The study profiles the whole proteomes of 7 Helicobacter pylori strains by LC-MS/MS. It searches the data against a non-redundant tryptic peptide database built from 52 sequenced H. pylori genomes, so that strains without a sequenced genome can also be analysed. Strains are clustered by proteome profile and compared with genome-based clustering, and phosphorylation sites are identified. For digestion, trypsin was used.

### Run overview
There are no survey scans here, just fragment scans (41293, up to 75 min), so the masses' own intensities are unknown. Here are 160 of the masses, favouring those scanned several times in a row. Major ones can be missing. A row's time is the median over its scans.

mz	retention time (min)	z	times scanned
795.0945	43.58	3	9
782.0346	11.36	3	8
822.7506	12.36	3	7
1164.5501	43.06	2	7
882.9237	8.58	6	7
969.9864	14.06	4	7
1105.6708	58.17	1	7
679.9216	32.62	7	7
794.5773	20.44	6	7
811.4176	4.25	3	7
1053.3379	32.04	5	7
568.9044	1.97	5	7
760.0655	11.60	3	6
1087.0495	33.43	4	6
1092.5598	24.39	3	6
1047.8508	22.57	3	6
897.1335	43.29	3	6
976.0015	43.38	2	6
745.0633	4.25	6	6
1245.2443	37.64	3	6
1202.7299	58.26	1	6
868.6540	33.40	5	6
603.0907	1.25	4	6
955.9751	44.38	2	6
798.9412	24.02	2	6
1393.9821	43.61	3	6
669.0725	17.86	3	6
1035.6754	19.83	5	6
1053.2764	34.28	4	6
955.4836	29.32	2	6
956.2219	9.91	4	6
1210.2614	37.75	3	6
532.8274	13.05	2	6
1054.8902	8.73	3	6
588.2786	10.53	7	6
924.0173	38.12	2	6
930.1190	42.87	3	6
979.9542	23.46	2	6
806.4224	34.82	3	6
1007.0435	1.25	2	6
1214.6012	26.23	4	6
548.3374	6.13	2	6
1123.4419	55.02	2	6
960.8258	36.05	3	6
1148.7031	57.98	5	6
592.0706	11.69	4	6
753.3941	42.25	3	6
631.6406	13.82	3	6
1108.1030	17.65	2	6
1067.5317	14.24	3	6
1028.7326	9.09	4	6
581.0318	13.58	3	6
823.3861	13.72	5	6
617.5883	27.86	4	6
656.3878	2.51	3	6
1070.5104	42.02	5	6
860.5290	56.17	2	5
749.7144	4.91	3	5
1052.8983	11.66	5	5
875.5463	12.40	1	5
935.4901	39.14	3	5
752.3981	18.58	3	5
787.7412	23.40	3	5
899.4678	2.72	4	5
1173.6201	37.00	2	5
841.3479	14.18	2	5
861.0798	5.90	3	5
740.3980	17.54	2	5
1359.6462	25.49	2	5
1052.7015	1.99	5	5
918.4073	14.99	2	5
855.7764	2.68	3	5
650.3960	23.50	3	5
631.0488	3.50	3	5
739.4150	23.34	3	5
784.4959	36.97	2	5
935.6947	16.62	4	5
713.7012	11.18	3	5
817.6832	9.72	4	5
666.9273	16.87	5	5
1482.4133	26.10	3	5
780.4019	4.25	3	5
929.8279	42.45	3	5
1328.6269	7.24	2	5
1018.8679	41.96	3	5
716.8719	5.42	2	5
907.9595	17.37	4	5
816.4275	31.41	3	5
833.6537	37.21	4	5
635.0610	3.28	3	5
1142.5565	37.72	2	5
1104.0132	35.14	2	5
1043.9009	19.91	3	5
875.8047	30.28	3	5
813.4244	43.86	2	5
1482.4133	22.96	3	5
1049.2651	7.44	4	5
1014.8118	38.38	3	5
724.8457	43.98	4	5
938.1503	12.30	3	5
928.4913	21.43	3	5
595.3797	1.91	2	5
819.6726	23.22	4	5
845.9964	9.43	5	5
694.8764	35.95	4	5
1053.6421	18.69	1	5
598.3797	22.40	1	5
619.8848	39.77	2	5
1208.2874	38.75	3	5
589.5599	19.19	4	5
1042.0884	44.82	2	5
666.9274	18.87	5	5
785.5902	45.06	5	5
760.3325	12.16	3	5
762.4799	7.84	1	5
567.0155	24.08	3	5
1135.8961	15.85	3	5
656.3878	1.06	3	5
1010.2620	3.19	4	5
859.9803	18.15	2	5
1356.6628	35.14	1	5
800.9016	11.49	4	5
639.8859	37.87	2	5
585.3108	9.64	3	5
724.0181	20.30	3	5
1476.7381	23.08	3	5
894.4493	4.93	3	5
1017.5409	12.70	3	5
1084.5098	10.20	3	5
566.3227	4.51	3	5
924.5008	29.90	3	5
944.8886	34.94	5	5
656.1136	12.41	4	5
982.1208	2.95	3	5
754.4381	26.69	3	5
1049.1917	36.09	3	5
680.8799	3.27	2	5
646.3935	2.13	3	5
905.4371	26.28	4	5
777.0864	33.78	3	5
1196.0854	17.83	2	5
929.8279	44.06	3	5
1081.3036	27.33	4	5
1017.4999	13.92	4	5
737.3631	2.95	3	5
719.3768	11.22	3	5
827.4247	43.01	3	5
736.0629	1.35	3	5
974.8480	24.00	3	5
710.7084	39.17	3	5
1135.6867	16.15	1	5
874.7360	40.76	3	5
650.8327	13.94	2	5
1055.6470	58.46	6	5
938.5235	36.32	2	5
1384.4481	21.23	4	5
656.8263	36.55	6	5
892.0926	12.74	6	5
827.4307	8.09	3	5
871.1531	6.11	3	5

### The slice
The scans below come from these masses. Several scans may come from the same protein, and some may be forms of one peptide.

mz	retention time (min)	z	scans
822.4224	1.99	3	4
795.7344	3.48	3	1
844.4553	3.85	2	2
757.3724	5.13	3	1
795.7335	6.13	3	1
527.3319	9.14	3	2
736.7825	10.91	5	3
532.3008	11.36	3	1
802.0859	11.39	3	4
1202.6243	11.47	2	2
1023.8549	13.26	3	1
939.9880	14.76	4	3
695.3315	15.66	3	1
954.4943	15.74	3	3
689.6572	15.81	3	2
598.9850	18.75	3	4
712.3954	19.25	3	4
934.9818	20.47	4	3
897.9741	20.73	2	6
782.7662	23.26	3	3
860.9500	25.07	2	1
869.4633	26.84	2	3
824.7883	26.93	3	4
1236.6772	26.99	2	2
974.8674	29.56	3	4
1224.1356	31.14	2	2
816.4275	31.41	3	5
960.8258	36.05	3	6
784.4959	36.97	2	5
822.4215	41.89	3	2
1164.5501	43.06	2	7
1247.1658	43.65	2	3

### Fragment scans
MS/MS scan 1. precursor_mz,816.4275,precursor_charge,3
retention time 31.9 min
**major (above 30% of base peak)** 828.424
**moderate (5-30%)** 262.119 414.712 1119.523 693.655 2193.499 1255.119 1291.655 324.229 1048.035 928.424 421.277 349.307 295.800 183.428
Assignments:
| m/z | ion |
|---|---|
| 828.424 | y8 |
| 414.712 | y8++ |
| 1119.523 | y11 |
| 262.119 | b2 |
| 324.229 | int. LPI |
Candidates:
* FNLPILMLVDTAGAYPGIGAEER (possible)
Source protein: Acetyl-coenzyme A carboxylase carboxyl transferase subunit alpha (accA, O25283), if the peptide is right

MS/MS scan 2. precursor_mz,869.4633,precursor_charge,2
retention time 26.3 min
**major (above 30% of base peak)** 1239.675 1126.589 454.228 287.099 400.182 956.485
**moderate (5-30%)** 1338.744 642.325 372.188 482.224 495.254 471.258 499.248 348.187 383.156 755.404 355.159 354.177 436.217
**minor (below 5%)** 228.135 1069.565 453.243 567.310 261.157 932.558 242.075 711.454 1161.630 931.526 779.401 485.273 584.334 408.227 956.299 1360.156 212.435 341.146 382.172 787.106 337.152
Assignments:
| m/z | ion |
|---|---|
| 261.157 | y2 |
| 348.187 | y3 |
| 495.254 | y4 |
| 642.325 | y5 |
| 755.404 | y6 |
| 956.485 | y8 |
| 1069.565 | y9 |
| 1126.589 | y10 |
| 1239.675 | y11 |
| 1338.744 | y12 |
| 287.099 | b3 |
| 400.182 | b4 |
| 499.248 | b5 |
| 382.172 | b4-H2O |
| 383.156 | b4-NH3 |
| 482.224 | b5-NH3 |
| 372.188 | a4 |
| 471.258 | a5 |
| 228.135 | int. NL |
| 408.227 | int. IFF |
Candidates:
* DGNLVIGLSNIFFSNK (confident)
Source protein: a variant or close relative of DsbA family protein (EC518_00640, A0A0L0PMH8)

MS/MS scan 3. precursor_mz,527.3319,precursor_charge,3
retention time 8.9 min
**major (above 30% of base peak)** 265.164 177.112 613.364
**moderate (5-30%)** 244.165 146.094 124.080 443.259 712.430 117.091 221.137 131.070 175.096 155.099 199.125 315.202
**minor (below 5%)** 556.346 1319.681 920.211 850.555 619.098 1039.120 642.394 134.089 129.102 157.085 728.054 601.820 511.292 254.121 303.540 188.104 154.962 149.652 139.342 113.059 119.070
Assignments:
| m/z | ion |
|---|---|
| 244.165 | y2 |
| 315.202 | y3 |
| 443.259 | y5 |
| 556.346 | y6 |
| 613.364 | y7 |
| 712.430 | y8 |
| 129.102 | y1-H2O |
| 511.292 | b6-H2O |
Candidates:
* ASVLSALLLVGLGAAPK (probable)
Source protein: DsbA family protein (EC518_00640, A0A0L0PMH8)

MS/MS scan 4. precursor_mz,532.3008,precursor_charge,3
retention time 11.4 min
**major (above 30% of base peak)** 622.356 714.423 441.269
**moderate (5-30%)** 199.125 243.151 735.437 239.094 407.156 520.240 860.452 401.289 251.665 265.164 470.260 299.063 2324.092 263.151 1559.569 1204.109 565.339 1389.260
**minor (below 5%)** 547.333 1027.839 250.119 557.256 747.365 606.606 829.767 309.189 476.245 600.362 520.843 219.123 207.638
Assignments:
| m/z | ion |
|---|---|
| 565.339 | y5 |
| 622.356 | y6 |
| 735.437 | y7 |
| 407.156 | b3 |
| 520.240 | b4 |
| 747.365 | b6 |
| 860.452 | b7 |
| 250.119 | a2 |
| 470.260 | int. EILN |
Candidates:
* NYEILNLIGYALAK (probable)
Source protein: Protein NO VEIN C-terminal domain-containing protein (BB406_02200, A0AAE5NZV9)

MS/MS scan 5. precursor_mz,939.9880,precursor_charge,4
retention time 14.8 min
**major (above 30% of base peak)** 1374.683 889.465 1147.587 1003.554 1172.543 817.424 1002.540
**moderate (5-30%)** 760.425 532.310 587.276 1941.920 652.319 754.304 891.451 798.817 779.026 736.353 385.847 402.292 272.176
Assignments:
| m/z | ion |
|---|---|
| 817.424 | y7 |
| 652.319 | b11++ |
| 1374.683 | b12 |
| 1172.543 | b10-H2O |
| 587.276 | b10-NH3++ |
Candidates:
* EMRPIFSQNSIALELSPLEVQDIDTLEDLELAK (possible)
Source protein: Pseudaminic acid cytidylyltransferase (BB432_02240, A0AAX0RIL1), if the peptide is right

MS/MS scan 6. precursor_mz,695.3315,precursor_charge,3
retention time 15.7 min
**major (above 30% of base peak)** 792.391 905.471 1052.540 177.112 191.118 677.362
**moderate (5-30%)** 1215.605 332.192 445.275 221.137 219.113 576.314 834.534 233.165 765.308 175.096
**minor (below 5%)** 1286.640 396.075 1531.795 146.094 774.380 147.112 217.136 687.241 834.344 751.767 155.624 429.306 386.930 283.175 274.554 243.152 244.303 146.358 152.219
Assignments:
| m/z | ion |
|---|---|
| 147.112 | y1 |
| 332.192 | y3 |
| 445.275 | y4 |
| 576.314 | y5 |
| 677.362 | y6 |
| 792.391 | y7 |
| 905.471 | y8 |
| 1052.540 | y9 |
| 1215.605 | y10 |
| 1286.640 | y11 |
| 219.113 | b2 |
| 191.118 | a2 |
Candidates:
* AFTSENM(ox)AYFIDTMLGQK isolated at M+1 (probable)
Source protein: a variant or close relative of Lipoprotein (HGK51_00405, A0ABD7CBN2)

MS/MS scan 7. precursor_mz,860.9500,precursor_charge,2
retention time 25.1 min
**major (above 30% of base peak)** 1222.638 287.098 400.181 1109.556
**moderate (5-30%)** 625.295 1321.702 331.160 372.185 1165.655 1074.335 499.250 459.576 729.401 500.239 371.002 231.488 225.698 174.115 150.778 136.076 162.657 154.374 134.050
Assignments:
| m/z | ion |
|---|---|
| 331.160 | y3 |
| 625.295 | y5 |
| 1109.556 | y10 |
| 1222.638 | y11 |
| 1321.702 | y12 |
| 287.098 | b3 |
| 400.181 | b4 |
| 499.250 | b5 |
| 372.185 | a4 |
Candidates:
* DGNLVIGLSNIFFSN(-nh3)K (possible)
Source protein: a variant or close relative of DsbA family protein (EC518_00640, A0A0L0PMH8), if the peptide is right

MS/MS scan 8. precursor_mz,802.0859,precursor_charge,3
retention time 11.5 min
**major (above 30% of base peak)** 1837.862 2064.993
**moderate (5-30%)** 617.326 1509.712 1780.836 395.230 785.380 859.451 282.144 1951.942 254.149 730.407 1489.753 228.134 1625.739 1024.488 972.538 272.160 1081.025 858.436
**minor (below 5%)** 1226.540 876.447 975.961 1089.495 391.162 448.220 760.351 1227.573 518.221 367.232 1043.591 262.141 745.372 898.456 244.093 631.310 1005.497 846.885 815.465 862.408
Assignments:
| m/z | ion |
|---|---|
| 617.326 | y6 |
| 730.407 | y7 |
| 859.451 | y8 |
| 972.538 | y9 |
| 1489.753 | y14 |
| 745.372 | y14++ |
| 228.134 | b2 |
| 282.144 | b3-NH3 |
| 395.230 | b4-NH3 |
| 785.380 | b7-NH3 |
| 898.456 | b8-NH3 |
| 391.162 | int. FNE |
| 518.221 | int. PADYA |
| 631.310 | int. PADYAI |
Candidates:
* LNAIFNEIPADYAIELPSTNAK (probable)
Source protein: a variant or close relative of DsbA family protein (EC518_00640, A0A0L0PMH8)

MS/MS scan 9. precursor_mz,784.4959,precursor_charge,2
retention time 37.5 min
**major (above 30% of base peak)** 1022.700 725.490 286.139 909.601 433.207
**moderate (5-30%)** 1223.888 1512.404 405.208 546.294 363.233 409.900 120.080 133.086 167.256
Assignments:
| m/z | ion |
|---|---|
| 725.490 | y7 |
| 909.601 | y9 |
| 1022.700 | y10 |
| 286.139 | b3 |
| 433.207 | b4 |
| 546.294 | b5 |
| 120.080 | Imm-F |
Candidates:
* LGDFILAIPALIALK (probable)
Source protein: Glycosyltransferase family 9 protein (HGK51_06140, A0ABD7CEE0)

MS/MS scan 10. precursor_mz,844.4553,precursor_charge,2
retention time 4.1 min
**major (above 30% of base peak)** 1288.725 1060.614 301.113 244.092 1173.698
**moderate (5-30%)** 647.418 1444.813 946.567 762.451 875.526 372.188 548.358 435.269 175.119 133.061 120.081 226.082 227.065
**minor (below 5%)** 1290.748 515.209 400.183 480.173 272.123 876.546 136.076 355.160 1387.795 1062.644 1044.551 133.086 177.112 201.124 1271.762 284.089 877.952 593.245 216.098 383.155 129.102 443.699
Assignments:
| m/z | ion |
|---|---|
| 175.119 | y1 |
| 435.269 | y3 |
| 548.358 | y4 |
| 647.418 | y5 |
| 762.451 | y6 |
| 875.526 | y7 |
| 946.567 | y8 |
| 1060.614 | y9 |
| 1173.698 | y10 |
| 1288.725 | y11 |
| 1387.795 | y12 |
| 1444.813 | y13 |
| 244.092 | b2 |
| 301.113 | b3 |
| 400.183 | b4 |
| 515.209 | b5 |
| 226.082 | b2-H2O |
| 227.065 | b2-NH3 |
| 284.089 | b3-NH3 |
| 383.155 | b4-NH3 |
| 216.098 | a2 |
| 372.188 | a4 |
| 272.123 | int. GVD |
| 120.081 | Imm-F |
Candidates:
* DQGVDINALDVLFLR (confident)
Source protein: Endolytic murein transglycosylase (mltG, A0ABD7CCF3)

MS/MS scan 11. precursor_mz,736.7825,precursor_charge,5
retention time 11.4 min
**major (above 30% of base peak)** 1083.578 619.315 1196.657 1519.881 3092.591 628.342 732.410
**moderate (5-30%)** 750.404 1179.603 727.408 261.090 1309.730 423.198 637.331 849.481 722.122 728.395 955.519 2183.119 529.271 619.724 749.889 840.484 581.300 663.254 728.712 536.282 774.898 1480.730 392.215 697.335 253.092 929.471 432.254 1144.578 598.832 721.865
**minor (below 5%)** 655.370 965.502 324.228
Assignments:
| m/z | ion |
|---|---|
| 392.215 | y4 |
| 529.271 | y5 |
| 628.342 | y6 |
| 727.408 | y7 |
| 840.484 | y8 |
| 955.519 | y9 |
| 1083.578 | y11 |
| 1196.657 | y12 |
| 598.832 | y12++ |
| 1309.730 | y13 |
| 655.370 | y13++ |
| 1519.881 | y15 |
| 253.092 | b2 |
| 423.198 | b4 |
| 536.282 | b5 |
| 637.331 | b6 |
| 750.404 | b7 |
| 849.481 | b8 |
| 1179.603 | b11 |
| 749.889 | b14++ |
| 619.315 | b6-H2O |
| 732.410 | b7-H2O |
| 581.300 | b11-H2O++ |
| 1480.730 | b14-H2O |
| 324.228 | int. PLL |
| 663.254 | int. PYC(cam)QN |
Candidates:
* DHGLLTIVDNTFATPYC(cam)QNPLLLGADIVVHSGTK (confident)
Source protein: a variant or close relative of Cystathionine gamma-synthase (metB, Q9ZMW7)

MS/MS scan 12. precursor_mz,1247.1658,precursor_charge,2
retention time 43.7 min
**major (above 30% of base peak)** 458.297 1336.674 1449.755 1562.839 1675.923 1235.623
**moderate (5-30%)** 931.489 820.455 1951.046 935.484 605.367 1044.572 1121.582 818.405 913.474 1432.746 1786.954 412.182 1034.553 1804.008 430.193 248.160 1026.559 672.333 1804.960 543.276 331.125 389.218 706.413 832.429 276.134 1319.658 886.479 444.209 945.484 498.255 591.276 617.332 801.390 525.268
Assignments:
| m/z | ion |
|---|---|
| 248.160 | y2 |
| 458.297 | y4 |
| 605.367 | y5 |
| 706.413 | y6 |
| 820.455 | y7 |
| 935.484 | y8 |
| 1034.553 | y9 |
| 1121.582 | y10 |
| 1235.623 | y11 |
| 1336.674 | y12 |
| 1449.755 | y13 |
| 1562.839 | y14 |
| 1675.923 | y15 |
| 1951.046 | y17 |
| 430.193 | b5 |
| 543.276 | b6 |
| 818.405 | b8 |
| 931.489 | b9 |
| 1044.572 | b10 |
| 1319.658 | y12-NH3 |
| 1786.954 | y16-NH3 |
| 412.182 | b5-H2O |
| 525.268 | b6-H2O |
| 672.333 | b7-H2O |
| 913.474 | b9-H2O |
| 1026.559 | b10-H2O |
| 276.134 | int. FQ |
| 331.125 | int. DNT |
| 389.218 | int. LFQ |
Candidates:
* VGSADLFQLLLTNSVDNTFPLTK (confident)
Source protein: Cyclopropane fatty acid synthase (cfaS, A0AAW8XGQ5)

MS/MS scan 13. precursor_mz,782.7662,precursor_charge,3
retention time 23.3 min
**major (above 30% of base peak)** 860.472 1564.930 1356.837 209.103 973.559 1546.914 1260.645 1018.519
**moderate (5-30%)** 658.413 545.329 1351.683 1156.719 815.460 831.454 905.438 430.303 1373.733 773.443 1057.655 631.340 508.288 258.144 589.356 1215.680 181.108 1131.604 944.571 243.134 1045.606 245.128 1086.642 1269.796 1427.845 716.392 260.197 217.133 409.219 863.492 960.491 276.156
Assignments:
| m/z | ion |
|---|---|
| 260.197 | y2 |
| 430.303 | y4 |
| 860.472 | y8 |
| 973.559 | y9 |
| 1086.642 | y10 |
| 1215.680 | y11 |
| 905.438 | b7 |
| 1018.519 | b8 |
| 1131.604 | b9 |
| 1260.645 | b10 |
| 1373.733 | b11 |
| 258.144 | int. LSG |
Candidates:
* IKEEYQNLLELIDDLSGILK (probable)
Source protein: a variant or close relative of DNA gyrase subunit A (gyrA, A0A6S6PIN4)

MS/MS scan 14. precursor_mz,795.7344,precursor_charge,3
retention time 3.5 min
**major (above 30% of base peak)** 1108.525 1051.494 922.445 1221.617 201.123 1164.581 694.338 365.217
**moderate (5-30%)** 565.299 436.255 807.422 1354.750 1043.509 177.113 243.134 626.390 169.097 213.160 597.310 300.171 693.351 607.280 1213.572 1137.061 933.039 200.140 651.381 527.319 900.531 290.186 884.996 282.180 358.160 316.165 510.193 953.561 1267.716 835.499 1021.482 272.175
Assignments:
| m/z | ion |
|---|---|
| 365.217 | y3 |
| 436.255 | y4 |
| 565.299 | y5 |
| 694.338 | y6 |
| 807.422 | y7 |
| 922.445 | y8 |
| 1051.494 | y9 |
| 1164.581 | y10 |
| 1043.509 | y18++ |
| 201.123 | b2 |
| 1108.525 | b10 |
| 1221.617 | b11 |
| 200.140 | y2-H2O |
| 282.180 | b3-H2O |
| 243.134 | int. IE |
| 358.160 | int. LED |
| 510.193 | int. HEQD |
Candidates:
* LSVGIEHEQDLLEDLEQ(deam)AFAK (confident)
Source protein: a variant or close relative of Cystathionine gamma-synthase (metB, Q9ZMW7)

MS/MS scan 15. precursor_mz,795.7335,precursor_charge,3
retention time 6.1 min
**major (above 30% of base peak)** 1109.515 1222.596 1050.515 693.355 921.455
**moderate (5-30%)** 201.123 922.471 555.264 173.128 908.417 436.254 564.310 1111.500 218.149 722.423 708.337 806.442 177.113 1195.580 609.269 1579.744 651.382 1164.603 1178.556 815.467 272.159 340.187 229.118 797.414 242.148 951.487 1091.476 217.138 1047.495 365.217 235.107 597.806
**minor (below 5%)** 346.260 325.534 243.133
The same precursor as scan 14, but 3 min later. A modification may sit on another residue here, which would move the fragments between the two sites. Shared peaks include scan 14's b2, y3 and y4.
Assignments:
| m/z | ion |
|---|---|
| 218.149 | y2 |
| 365.217 | y3 |
| 436.254 | y4 |
| 564.310 | y5 |
| 693.355 | y6 |
| 806.442 | y7 |
| 921.455 | y8 |
| 1050.515 | y9 |
| 201.123 | b2 |
| 1109.515 | b10 |
| 555.264 | b10++ |
| 1222.596 | b11 |
| 1579.744 | b14 |
| 173.128 | a2 |
| 229.118 | int. DL |
| 243.133 | int. IE |
Candidates:
* LSVGIEHEQ(deam)DLLEDLEQAFAK (probable)
Source protein: a variant or close relative of Cystathionine gamma-synthase (metB, Q9ZMW7)

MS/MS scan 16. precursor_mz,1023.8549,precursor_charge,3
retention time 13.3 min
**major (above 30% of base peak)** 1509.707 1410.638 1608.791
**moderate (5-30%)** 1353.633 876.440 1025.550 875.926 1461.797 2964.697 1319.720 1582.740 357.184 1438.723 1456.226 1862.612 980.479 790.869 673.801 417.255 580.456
Assignments:
| m/z | ion |
|---|---|
| 1319.720 | y12 |
| 1461.797 | y14 |
| 1353.633 | b11 |
| 1410.638 | b12 |
| 1509.707 | b13 |
| 1608.791 | b14 |
| 875.926 | b16++ |
Candidates:
* AVYDRN(deam)GYLYHGVVAAFAESLRENGIAL (possible)
Source protein: Large ribosomal subunit protein uL18 (rplR, P56043), if the peptide is right

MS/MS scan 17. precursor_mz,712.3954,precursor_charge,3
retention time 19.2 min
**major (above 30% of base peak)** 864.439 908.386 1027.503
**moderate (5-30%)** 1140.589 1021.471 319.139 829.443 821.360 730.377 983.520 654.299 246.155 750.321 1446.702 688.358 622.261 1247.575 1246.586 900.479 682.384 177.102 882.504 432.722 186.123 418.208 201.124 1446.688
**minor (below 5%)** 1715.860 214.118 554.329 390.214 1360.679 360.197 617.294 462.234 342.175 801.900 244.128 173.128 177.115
Assignments:
| m/z | ion |
|---|---|
| 246.155 | y2 |
| 360.197 | y4 |
| 654.299 | y6 |
| 864.439 | y8 |
| 432.722 | y8++ |
| 1027.503 | y9 |
| 1140.589 | y10 |
| 342.175 | b3 |
| 554.329 | b5 |
| 682.384 | b7 |
| 882.504 | b9 |
| 319.139 | y6-NH3++ |
| 173.128 | int. LS-CO |
| 186.123 | int. NV-CO |
| 201.124 | int. LS |
| 214.118 | int. NV |
Candidates:
* QNVVLGALSIIYPLYMGGAR (possible)
* QNVVIGALSIIYPLYMGGAR (possible)
The I/L forms fit the peaks equally well.
Source protein: Lipase (B0X69_02455, A0A4Y4X1Q0)

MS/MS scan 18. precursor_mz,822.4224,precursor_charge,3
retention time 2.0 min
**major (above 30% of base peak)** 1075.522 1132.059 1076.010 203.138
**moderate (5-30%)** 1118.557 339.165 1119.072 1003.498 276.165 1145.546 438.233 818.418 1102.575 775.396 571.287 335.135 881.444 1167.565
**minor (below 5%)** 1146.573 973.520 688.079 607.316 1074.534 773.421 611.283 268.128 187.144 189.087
Assignments:
| m/z | ion |
|---|---|
| 203.138 | y2 |
| 773.421 | y7 |
| 973.520 | y9 |
| 1102.575 | y10 |
| 335.135 | b3 |
| 611.283 | b5 |
| 1003.498 | b9 |
| 1074.534 | b10 |
| 1075.522 | b20++ |
| 1132.059 | b21++ |
| 1167.565 | b22++ |
Candidates:
* NGYLYHGVVAAFAESLREN(deam)GIAL (probable)
Source protein: Large ribosomal subunit protein uL18 (rplR, P56043)

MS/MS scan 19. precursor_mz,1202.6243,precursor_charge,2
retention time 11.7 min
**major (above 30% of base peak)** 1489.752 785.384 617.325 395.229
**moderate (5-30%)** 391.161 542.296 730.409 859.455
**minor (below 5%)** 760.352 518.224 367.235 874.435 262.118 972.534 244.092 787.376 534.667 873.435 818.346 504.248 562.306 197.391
The same neutral mass as scan 8, in a different charge state and at about the same time. Shared peaks include scan 8's y6, y7, y8, y9 and y14.
Assignments:
| m/z | ion |
|---|---|
| 617.325 | y6 |
| 730.409 | y7 |
| 859.455 | y8 |
| 972.534 | y9 |
| 1489.752 | y14 |
| 395.229 | b4-NH3 |
| 542.296 | b5-NH3 |
| 785.384 | b7-NH3 |
| 244.092 | int. NE |
| 262.118 | int. FN |
| 391.161 | int. FNE |
| 504.248 | int. IFNE |
| 518.224 | int. PADYA |
Candidates:
* LNAIFNEIPADYAIELPSTNAK (possible)
Source protein: a variant or close relative of DsbA family protein (EC518_00640, A0A0L0PMH8), if the peptide is right

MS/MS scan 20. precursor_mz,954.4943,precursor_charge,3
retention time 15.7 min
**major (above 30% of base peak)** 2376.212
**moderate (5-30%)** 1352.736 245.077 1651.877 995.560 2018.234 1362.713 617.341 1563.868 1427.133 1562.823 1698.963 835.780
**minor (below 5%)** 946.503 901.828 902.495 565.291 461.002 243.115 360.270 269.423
Assignments:
| m/z | ion |
|---|---|
| 617.341 | y11++ |
| 1362.713 | y12 |
| 1562.823 | y14 |
| 2376.212 | y22 |
| 245.077 | b2 |
| 565.291 | b5-H2O |
Candidates:
* EDLKPMAWGAISSLEGASHFVIYLAR (unlikely)
* EDLKPMAWGALSSLEGASHFVIYLAR (unlikely)
The I/L forms fit the peaks equally well.
Source protein: NADPH flavin oxidoreductase (frxA, V5SID4), if the peptide is right

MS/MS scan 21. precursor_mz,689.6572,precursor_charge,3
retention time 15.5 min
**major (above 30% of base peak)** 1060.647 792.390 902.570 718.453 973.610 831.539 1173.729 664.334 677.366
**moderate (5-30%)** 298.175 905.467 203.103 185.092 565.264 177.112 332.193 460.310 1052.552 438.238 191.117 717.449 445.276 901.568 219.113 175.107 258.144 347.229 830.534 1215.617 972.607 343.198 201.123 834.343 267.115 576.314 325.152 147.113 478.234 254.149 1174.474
Assignments:
| m/z | ion |
|---|---|
| 147.113 | y1 |
| 332.193 | y3 |
| 445.276 | y4 |
| 576.314 | y5 |
| 677.366 | y6 |
| 792.390 | y7 |
| 905.467 | y8 |
| 1052.552 | y9 |
| 1215.617 | y10 |
| 219.113 | b2 |
| 258.144 | y2-NH3 |
| 834.343 | b8-H2O |
| 191.117 | a2 |
Candidates:
* AFTSENMAYFIDTMLGQK (confident)
Source protein: a variant or close relative of Lipoprotein (HGK51_00405, A0ABD7CBN2)

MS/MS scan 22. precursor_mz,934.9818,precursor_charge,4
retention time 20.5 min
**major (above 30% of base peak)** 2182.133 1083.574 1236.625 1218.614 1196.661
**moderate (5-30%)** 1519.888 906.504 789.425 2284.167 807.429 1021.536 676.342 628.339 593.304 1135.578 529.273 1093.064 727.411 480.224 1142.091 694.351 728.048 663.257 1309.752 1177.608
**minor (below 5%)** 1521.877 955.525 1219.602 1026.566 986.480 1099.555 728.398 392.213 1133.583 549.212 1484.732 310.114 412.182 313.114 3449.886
Assignments:
| m/z | ion |
|---|---|
| 392.213 | y4 |
| 529.273 | y5 |
| 628.339 | y6 |
| 727.411 | y7 |
| 955.525 | y9 |
| 1026.566 | y10 |
| 1083.574 | y11 |
| 1196.661 | y12 |
| 1309.752 | y13 |
| 1519.888 | y15 |
| 2182.133 | y20 |
| 728.048 | y20+++ |
| 1142.091 | y21++ |
| 1177.608 | y22++ |
| 310.114 | b2 |
| 480.224 | b4 |
| 593.304 | b5 |
| 694.351 | b6 |
| 807.429 | b7 |
| 906.504 | b8 |
| 1021.536 | b9 |
| 1135.578 | b10 |
| 1236.625 | b11 |
| 1133.583 | y21-NH3++ |
| 676.342 | b6-H2O |
| 789.425 | b7-H2O |
| 1218.614 | b11-H2O |
| 1219.602 | b11-NH3 |
| 549.212 | int. PYC(cam)Q |
| 663.257 | int. PYC(cam)QN |
Candidates:
* (cam)-DHGLLTIVDNTFATPYC(cam)QNPLLLGADIVVHSGTK (possible)
* DH(cam)GLLTIVDNTFATPYC(cam)QNPLLLGADIVVHSGTK (unlikely)
* D(cam)HGLLTIVDNTFATPYC(cam)QNPLLLGADIVVHSGTK (unlikely)
The doubt is over which residue is modified.
Source protein: a variant or close relative of Cystathionine gamma-synthase (metB, Q9ZMW7), if the peptide is right

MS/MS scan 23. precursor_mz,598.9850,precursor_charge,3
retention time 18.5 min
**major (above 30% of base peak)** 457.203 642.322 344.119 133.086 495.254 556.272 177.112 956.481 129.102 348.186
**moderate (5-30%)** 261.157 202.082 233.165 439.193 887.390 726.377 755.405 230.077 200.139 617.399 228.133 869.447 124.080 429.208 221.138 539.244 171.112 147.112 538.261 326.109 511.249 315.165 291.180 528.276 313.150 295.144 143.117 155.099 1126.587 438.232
Compared with scan 2, the neutral mass is about 57.02 Da heavier. Recurring here: scan 2's y2, y3, y4, y5, y6, y8 and y10. Moved by the same mass: scan 2's b3 to 344.119, b4 to 457.203, b5 to 556.272.
Assignments:
| m/z | ion |
|---|---|
| 147.112 | y1 |
| 261.157 | y2 |
| 348.186 | y3 |
| 495.254 | y4 |
| 642.322 | y5 |
| 755.405 | y6 |
| 869.447 | y7 |
| 956.481 | y8 |
| 1126.587 | y10 |
| 230.077 | b2 |
| 344.119 | b3 |
| 457.203 | b4 |
| 556.272 | b5 |
| 726.377 | b7 |
| 129.102 | y1-H2O |
| 313.150 | y5-NH3++ |
| 326.109 | b3-H2O |
| 439.193 | b4-H2O |
| 538.261 | b5-H2O |
| 539.244 | b5-NH3 |
| 202.082 | a2 |
| 429.208 | a4 |
| 528.276 | a5 |
| 143.117 | int. IG-CO |
| 171.112 | int. IG |
| 200.139 | int. NL-CO |
| 228.133 | int. NL |
| 295.144 | int. FF |
| 315.165 | int. LSN |
Candidates:
* (cam)-DGNLVIGLSNIFFSNK (possible)
* D(cam)GNLVIGLSNIFFSNK (unlikely)
The doubt is over which residue is modified.
Source protein: a variant or close relative of DsbA family protein (EC518_00640, A0A0L0PMH8), if the peptide is right

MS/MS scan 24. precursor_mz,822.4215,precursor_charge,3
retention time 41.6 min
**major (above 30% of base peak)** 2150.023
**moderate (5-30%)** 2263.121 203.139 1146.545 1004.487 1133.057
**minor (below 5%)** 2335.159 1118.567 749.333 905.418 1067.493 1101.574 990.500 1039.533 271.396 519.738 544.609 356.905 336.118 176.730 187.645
Assignments:
| m/z | ion |
|---|---|
| 203.139 | y2 |
| 1101.574 | y10 |
| 336.118 | b3 |
| 749.333 | b6 |
| 905.418 | b8 |
| 1004.487 | b9 |
| 1146.545 | b11 |
| 2150.023 | b20 |
| 2263.121 | b21 |
| 1118.567 | a11 |
Candidates:
* N(deam)GYLYHGVVAAFAESLRENGIAL (probable)
Source protein: Large ribosomal subunit protein uL18 (rplR, P56043)

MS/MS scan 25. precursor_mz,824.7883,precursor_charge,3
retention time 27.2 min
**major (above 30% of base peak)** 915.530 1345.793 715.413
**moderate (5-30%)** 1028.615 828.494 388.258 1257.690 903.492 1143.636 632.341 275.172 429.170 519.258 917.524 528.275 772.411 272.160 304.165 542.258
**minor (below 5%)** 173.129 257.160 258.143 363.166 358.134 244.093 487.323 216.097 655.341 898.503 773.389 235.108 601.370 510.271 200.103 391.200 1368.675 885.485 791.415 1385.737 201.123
Assignments:
| m/z | ion |
|---|---|
| 275.172 | y2 |
| 388.258 | y3 |
| 487.323 | y4 |
| 601.370 | y5 |
| 715.413 | y6 |
| 828.494 | y7 |
| 915.530 | y8 |
| 1028.615 | y9 |
| 1143.636 | y10 |
| 1257.690 | y11 |
| 1385.737 | y12 |
| 304.165 | b3 |
| 391.200 | b4 |
| 519.258 | b5 |
| 632.341 | b6 |
| 903.492 | b9 |
| 257.160 | y2-H2O |
| 258.143 | y2-NH3 |
| 898.503 | y8-NH3 |
| 772.411 | b8-H2O |
| 773.389 | b8-NH3 |
| 885.485 | b9-H2O |
| 173.129 | int. IS-CO |
| 200.103 | int. AQ |
| 201.123 | int. IS |
| 216.097 | int. SQ |
| 235.108 | int. FS |
| 272.160 | int. ISA |
| 358.134 | int. QND |
| 363.166 | int. FSQ |
Candidates:
* GVFSQISAILAQNDISLNNVLQK (confident)
Source protein: Homoserine dehydrogenase (hom, Q9ZL20)

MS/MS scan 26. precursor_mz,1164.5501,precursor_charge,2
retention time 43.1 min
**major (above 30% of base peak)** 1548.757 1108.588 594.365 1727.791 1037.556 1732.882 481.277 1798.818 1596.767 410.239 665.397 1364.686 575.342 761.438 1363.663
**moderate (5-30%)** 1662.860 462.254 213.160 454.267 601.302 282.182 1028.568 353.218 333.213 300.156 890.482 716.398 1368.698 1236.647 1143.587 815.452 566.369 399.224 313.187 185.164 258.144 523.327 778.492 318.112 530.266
Assignments:
| m/z | ion |
|---|---|
| 333.213 | y3 |
| 462.254 | y4 |
| 575.342 | y5 |
| 761.438 | y7 |
| 890.482 | y8 |
| 1037.556 | y9 |
| 1108.588 | y10 |
| 1236.647 | y11 |
| 1596.767 | y14 |
| 1727.791 | y15 |
| 1798.818 | y16 |
| 213.160 | b2 |
| 399.224 | b4 |
| 530.266 | b5 |
| 601.302 | b6 |
| 185.164 | a2 |
| 300.156 | int. LAD |
| 318.112 | int. ADM |
Candidates:
* VLADMAMNDMQAFESVLESVK (confident)
Source protein: Large ribosomal subunit protein bL20 (rplT, A0A0L0Q7E5)
Probably mixed in: APLAQIAINAGYDGGVVVNEVQK (2+), giving b3 282.182, b4 353.218, b5 481.277, b6 594.365, b7 665.397, y6 716.398, y10 1028.568, y15 1548.757, y17 1732.882

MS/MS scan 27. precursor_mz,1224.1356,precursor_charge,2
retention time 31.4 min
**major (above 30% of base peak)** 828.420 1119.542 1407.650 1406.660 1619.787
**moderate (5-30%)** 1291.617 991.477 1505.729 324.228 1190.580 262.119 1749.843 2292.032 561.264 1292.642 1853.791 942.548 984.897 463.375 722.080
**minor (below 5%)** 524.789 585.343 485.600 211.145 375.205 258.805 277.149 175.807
Assignments:
| m/z | ion |
|---|---|
| 561.264 | y5 |
| 828.420 | y8 |
| 991.477 | y9 |
| 1119.542 | y11 |
| 1190.580 | y12 |
| 1291.617 | y13 |
| 1406.660 | y14 |
| 1505.729 | y15 |
| 1749.843 | y17 |
| 262.119 | b2 |
| 375.205 | b3 |
| 585.343 | b5 |
| 942.548 | b8 |
| 211.145 | int. LP |
| 324.228 | int. LPI |
Candidates:
* FNLPILMLVDTAGAYPGIGAEER (confident)
Source protein: Acetyl-coenzyme A carboxylase carboxyl transferase subunit alpha (accA, O25283)

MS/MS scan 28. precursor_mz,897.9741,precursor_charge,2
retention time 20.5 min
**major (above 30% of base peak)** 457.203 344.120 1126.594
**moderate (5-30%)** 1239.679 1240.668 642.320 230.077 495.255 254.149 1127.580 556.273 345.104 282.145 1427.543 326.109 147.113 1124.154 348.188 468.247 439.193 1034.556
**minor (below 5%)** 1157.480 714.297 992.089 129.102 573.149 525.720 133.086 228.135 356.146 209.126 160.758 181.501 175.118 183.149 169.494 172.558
Against scan 2, this peptide measures about 57.02 Da heavier. The peaks in common include scan 2's y3, y4, y5, y10 and y11. Moved by the same mass: that scan's b3 to 344.120, b4 to 457.203, b5 to 556.273.
Assignments:
| m/z | ion |
|---|---|
| 147.113 | y1 |
| 348.188 | y3 |
| 495.255 | y4 |
| 642.320 | y5 |
| 1126.594 | y10 |
| 1239.679 | y11 |
| 230.077 | b2 |
| 344.120 | b3 |
| 457.203 | b4 |
| 556.273 | b5 |
| 129.102 | y1-H2O |
| 326.109 | b3-H2O |
| 439.193 | b4-H2O |
| 228.135 | int. NL |
Candidates:
* (cam)-DGNLVIGLSNIFFSNK (possible)
* D(cam)GNLVIGLSNIFFSNK (unlikely)
The doubt is over which residue is modified.
Source protein: a variant or close relative of DsbA family protein (EC518_00640, A0A0L0PMH8), if the peptide is right

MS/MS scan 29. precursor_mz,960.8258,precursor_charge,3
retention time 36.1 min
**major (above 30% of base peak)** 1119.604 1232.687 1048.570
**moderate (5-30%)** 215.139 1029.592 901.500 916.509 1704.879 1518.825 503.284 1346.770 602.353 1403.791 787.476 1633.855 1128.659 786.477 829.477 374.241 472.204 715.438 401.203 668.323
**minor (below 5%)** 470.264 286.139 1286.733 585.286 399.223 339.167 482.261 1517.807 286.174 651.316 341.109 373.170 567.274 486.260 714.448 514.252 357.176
Assignments:
| m/z | ion |
|---|---|
| 714.448 | y6 |
| 829.477 | y7 |
| 916.509 | y8 |
| 1029.592 | y9 |
| 1128.659 | y10 |
| 1286.733 | y12 |
| 286.139 | b3 |
| 482.261 | b5-H2O |
Candidates:
* VGETLYYGAGAGGEPTASAVISDIIEIAR (probable)
Source protein: Homoserine dehydrogenase (hom, Q9ZL20)

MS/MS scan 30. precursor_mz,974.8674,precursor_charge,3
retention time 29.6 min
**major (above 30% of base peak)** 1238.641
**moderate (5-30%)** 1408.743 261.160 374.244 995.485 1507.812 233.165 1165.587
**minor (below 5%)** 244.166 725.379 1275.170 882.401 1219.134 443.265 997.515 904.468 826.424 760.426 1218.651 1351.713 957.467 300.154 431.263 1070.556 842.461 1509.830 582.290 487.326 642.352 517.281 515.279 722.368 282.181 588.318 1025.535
Assignments:
| m/z | ion |
|---|---|
| 244.166 | y2 |
| 517.281 | y4 |
| 588.318 | y5 |
| 725.379 | y6 |
| 826.424 | y7 |
| 957.467 | y8 |
| 1070.556 | y9 |
| 1238.641 | y11 |
| 1351.713 | y12 |
| 1408.743 | y13 |
| 1507.812 | y14 |
| 1025.535 | y20++ |
| 1275.170 | y25++ |
| 261.160 | b2 |
| 374.244 | b3 |
| 487.326 | b4 |
| 760.426 | b7 |
| 233.165 | a2 |
| 282.181 | int. IPA |
| 300.154 | int. LGE |
| 431.263 | int. FILG |
Candidates:
* LFILGESLGGVESLVGIPALMTHAC(cam)IPK (confident)
Source protein: Cystathionine gamma-synthase (metB, Q9ZMW7)

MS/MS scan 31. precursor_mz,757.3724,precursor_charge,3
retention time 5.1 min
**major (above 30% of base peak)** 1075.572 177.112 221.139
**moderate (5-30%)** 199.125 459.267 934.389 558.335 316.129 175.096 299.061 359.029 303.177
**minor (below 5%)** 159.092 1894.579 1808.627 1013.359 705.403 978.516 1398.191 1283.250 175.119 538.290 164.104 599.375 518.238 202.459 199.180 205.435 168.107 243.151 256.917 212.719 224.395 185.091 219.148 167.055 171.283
Assignments:
| m/z | ion |
|---|---|
| 175.119 | y1 |
| 303.177 | y3 |
| 459.267 | y5 |
| 558.335 | y6 |
| 705.403 | y7 |
| 978.516 | y9 |
| 1075.572 | y10 |
| 538.290 | y10++ |
| 934.389 | b8 |
| 185.091 | int. PS |
| 518.238 | int. PSWF |
| 159.092 | Imm-W |
Candidates:
* QNNSVFEDM(ox)IPSWFVGVAGR isolated at M+1 (probable)
Source protein: Lipase (B0X69_02455, A0A4Y4X1Q0)

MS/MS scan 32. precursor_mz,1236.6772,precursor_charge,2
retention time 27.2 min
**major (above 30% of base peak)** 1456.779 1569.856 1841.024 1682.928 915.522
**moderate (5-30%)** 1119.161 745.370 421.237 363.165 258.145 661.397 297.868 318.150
Assignments:
| m/z | ion |
|---|---|
| 915.522 | y8 |
| 1456.779 | y13 |
| 1569.856 | y14 |
| 1682.928 | y15 |
| 1841.024 | y17 |
| 258.145 | y2-NH3 |
| 363.165 | int. FSQ |
Candidates:
* GVFSQISAILAQNDISLNNVLQK (possible)
Source protein: Homoserine dehydrogenase (hom, Q9ZL20), if the peptide is right

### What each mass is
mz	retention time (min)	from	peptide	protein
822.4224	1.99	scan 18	NGYLYHGVVAAFAESLREN(deam)GIAL	rplR
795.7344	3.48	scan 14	LSVGIEHEQDLLEDLEQ(deam)AFAK	a variant or close relative of metB
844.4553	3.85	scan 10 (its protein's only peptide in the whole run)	DQGVDINALDVLFLR	mltG (rests on one peptide)
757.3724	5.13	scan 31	QNNSVFEDM(ox)IPSWFVGVAGR isolated at M+1	Lipase (A0A4Y4X1Q0)
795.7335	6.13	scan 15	LSVGIEHEQ(deam)DLLEDLEQAFAK	a variant or close relative of metB
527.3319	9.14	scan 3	ASVLSALLLVGLGAAPK	DsbA family protein (A0A0L0PMH8)
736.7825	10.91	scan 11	DHGLLTIVDNTFATPYC(cam)QNPLLLGADIVVHSGTK	a variant or close relative of metB
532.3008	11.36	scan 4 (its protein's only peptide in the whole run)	NYEILNLIGYALAK	Protein NO VEIN C-terminal domain-containing protein (A0AAE5NZV9) (rests on one peptide)
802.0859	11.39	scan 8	LNAIFNEIPADYAIELPSTNAK	a variant or close relative of DsbA family protein (A0A0L0PMH8)
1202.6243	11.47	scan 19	LNAIFNEIPADYAIELPSTNAK (uncertain)	a variant or close relative of DsbA family protein (A0A0L0PMH8), if the peptide is right
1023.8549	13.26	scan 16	AVYDRN(deam)GYLYHGVVAAFAESLRENGIAL (uncertain)	rplR, if the peptide is right
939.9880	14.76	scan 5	EMRPIFSQNSIALELSPLEVQDIDTLEDLELAK (uncertain)	Pseudaminic acid cytidylyltransferase (A0AAX0RIL1), if the peptide is right
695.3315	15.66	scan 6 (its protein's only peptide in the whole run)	AFTSENM(ox)AYFIDTMLGQK isolated at M+1	a variant or close relative of Lipoprotein (A0ABD7CBN2) (rests on one peptide)
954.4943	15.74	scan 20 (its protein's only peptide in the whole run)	EDLKPMAWGAISSLEGASHFVIYLAR (only a guess)	frxA, if the peptide is right (rests on one peptide)
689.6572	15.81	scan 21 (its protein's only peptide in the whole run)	AFTSENMAYFIDTMLGQK	a variant or close relative of Lipoprotein (A0ABD7CBN2) (rests on one peptide)
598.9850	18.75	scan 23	(cam)-DGNLVIGLSNIFFSNK (uncertain)	a variant or close relative of DsbA family protein (A0A0L0PMH8), if the peptide is right
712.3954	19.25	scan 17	QNVVLGALSIIYPLYMGGAR (I or L uncertain)	Lipase (A0A4Y4X1Q0)
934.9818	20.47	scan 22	(cam)-DHGLLTIVDNTFATPYC(cam)QNPLLLGADIVVHSGTK (only a guess)	a variant or close relative of metB, if the peptide is right
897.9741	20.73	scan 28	(cam)-DGNLVIGLSNIFFSNK (uncertain)	a variant or close relative of DsbA family protein (A0A0L0PMH8), if the peptide is right
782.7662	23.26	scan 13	IKEEYQNLLELIDDLSGILK	a variant or close relative of gyrA
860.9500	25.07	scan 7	DGNLVIGLSNIFFSN(-nh3)K (only a guess)	a variant or close relative of DsbA family protein (A0A0L0PMH8), if the peptide is right
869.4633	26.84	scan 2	DGNLVIGLSNIFFSNK	a variant or close relative of DsbA family protein (A0A0L0PMH8)
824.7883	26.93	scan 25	GVFSQISAILAQNDISLNNVLQK	hom
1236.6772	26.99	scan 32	GVFSQISAILAQNDISLNNVLQK (uncertain)	hom, if the peptide is right
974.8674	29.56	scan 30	LFILGESLGGVESLVGIPALMTHAC(cam)IPK	metB
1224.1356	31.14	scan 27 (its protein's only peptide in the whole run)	FNLPILMLVDTAGAYPGIGAEER	accA (rests on one peptide)
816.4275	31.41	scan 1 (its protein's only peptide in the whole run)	FNLPILMLVDTAGAYPGIGAEER (uncertain)	accA, if the peptide is right (rests on one peptide)
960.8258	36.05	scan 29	VGETLYYGAGAGGEPTASAVISDIIEIAR	hom
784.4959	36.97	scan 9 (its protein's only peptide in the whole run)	LGDFILAIPALIALK	Glycosyltransferase family 9 protein (A0ABD7CEE0) (rests on one peptide)
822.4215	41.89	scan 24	N(deam)GYLYHGVVAAFAESLRENGIAL	rplR
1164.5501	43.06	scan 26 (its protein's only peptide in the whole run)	VLADMAMNDMQAFESVLESVK	rplT (rests on one peptide)
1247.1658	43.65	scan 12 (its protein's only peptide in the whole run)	VGSADLFQLLLTNSVDNTFPLTK	cfaS (rests on one peptide)

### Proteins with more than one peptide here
- Scans 2, 3 and 8: 3 peptides of DsbA family protein (EC518_00640, A0A0L0PMH8) or of its close relatives. Scans 7, 19, 23 and 28 may belong here too.
- Scans 11, 14, 15 and 30: 3 peptides of Cystathionine gamma-synthase (metB, Q9ZMW7) or of its close relatives. Scan 22 may belong here too.
- Scans 17 and 31: 2 peptides of Lipase (B0X69_02455, A0A4Y4X1Q0). These scans cover residues 168-187 and 365-384 of its 510 residues.
- Scans 25 and 29: 2 peptides of Homoserine dehydrogenase (hom, Q9ZL20). These scans cover residues 287-315 and 353-375 of its 421 residues. Scan 32 may belong here too.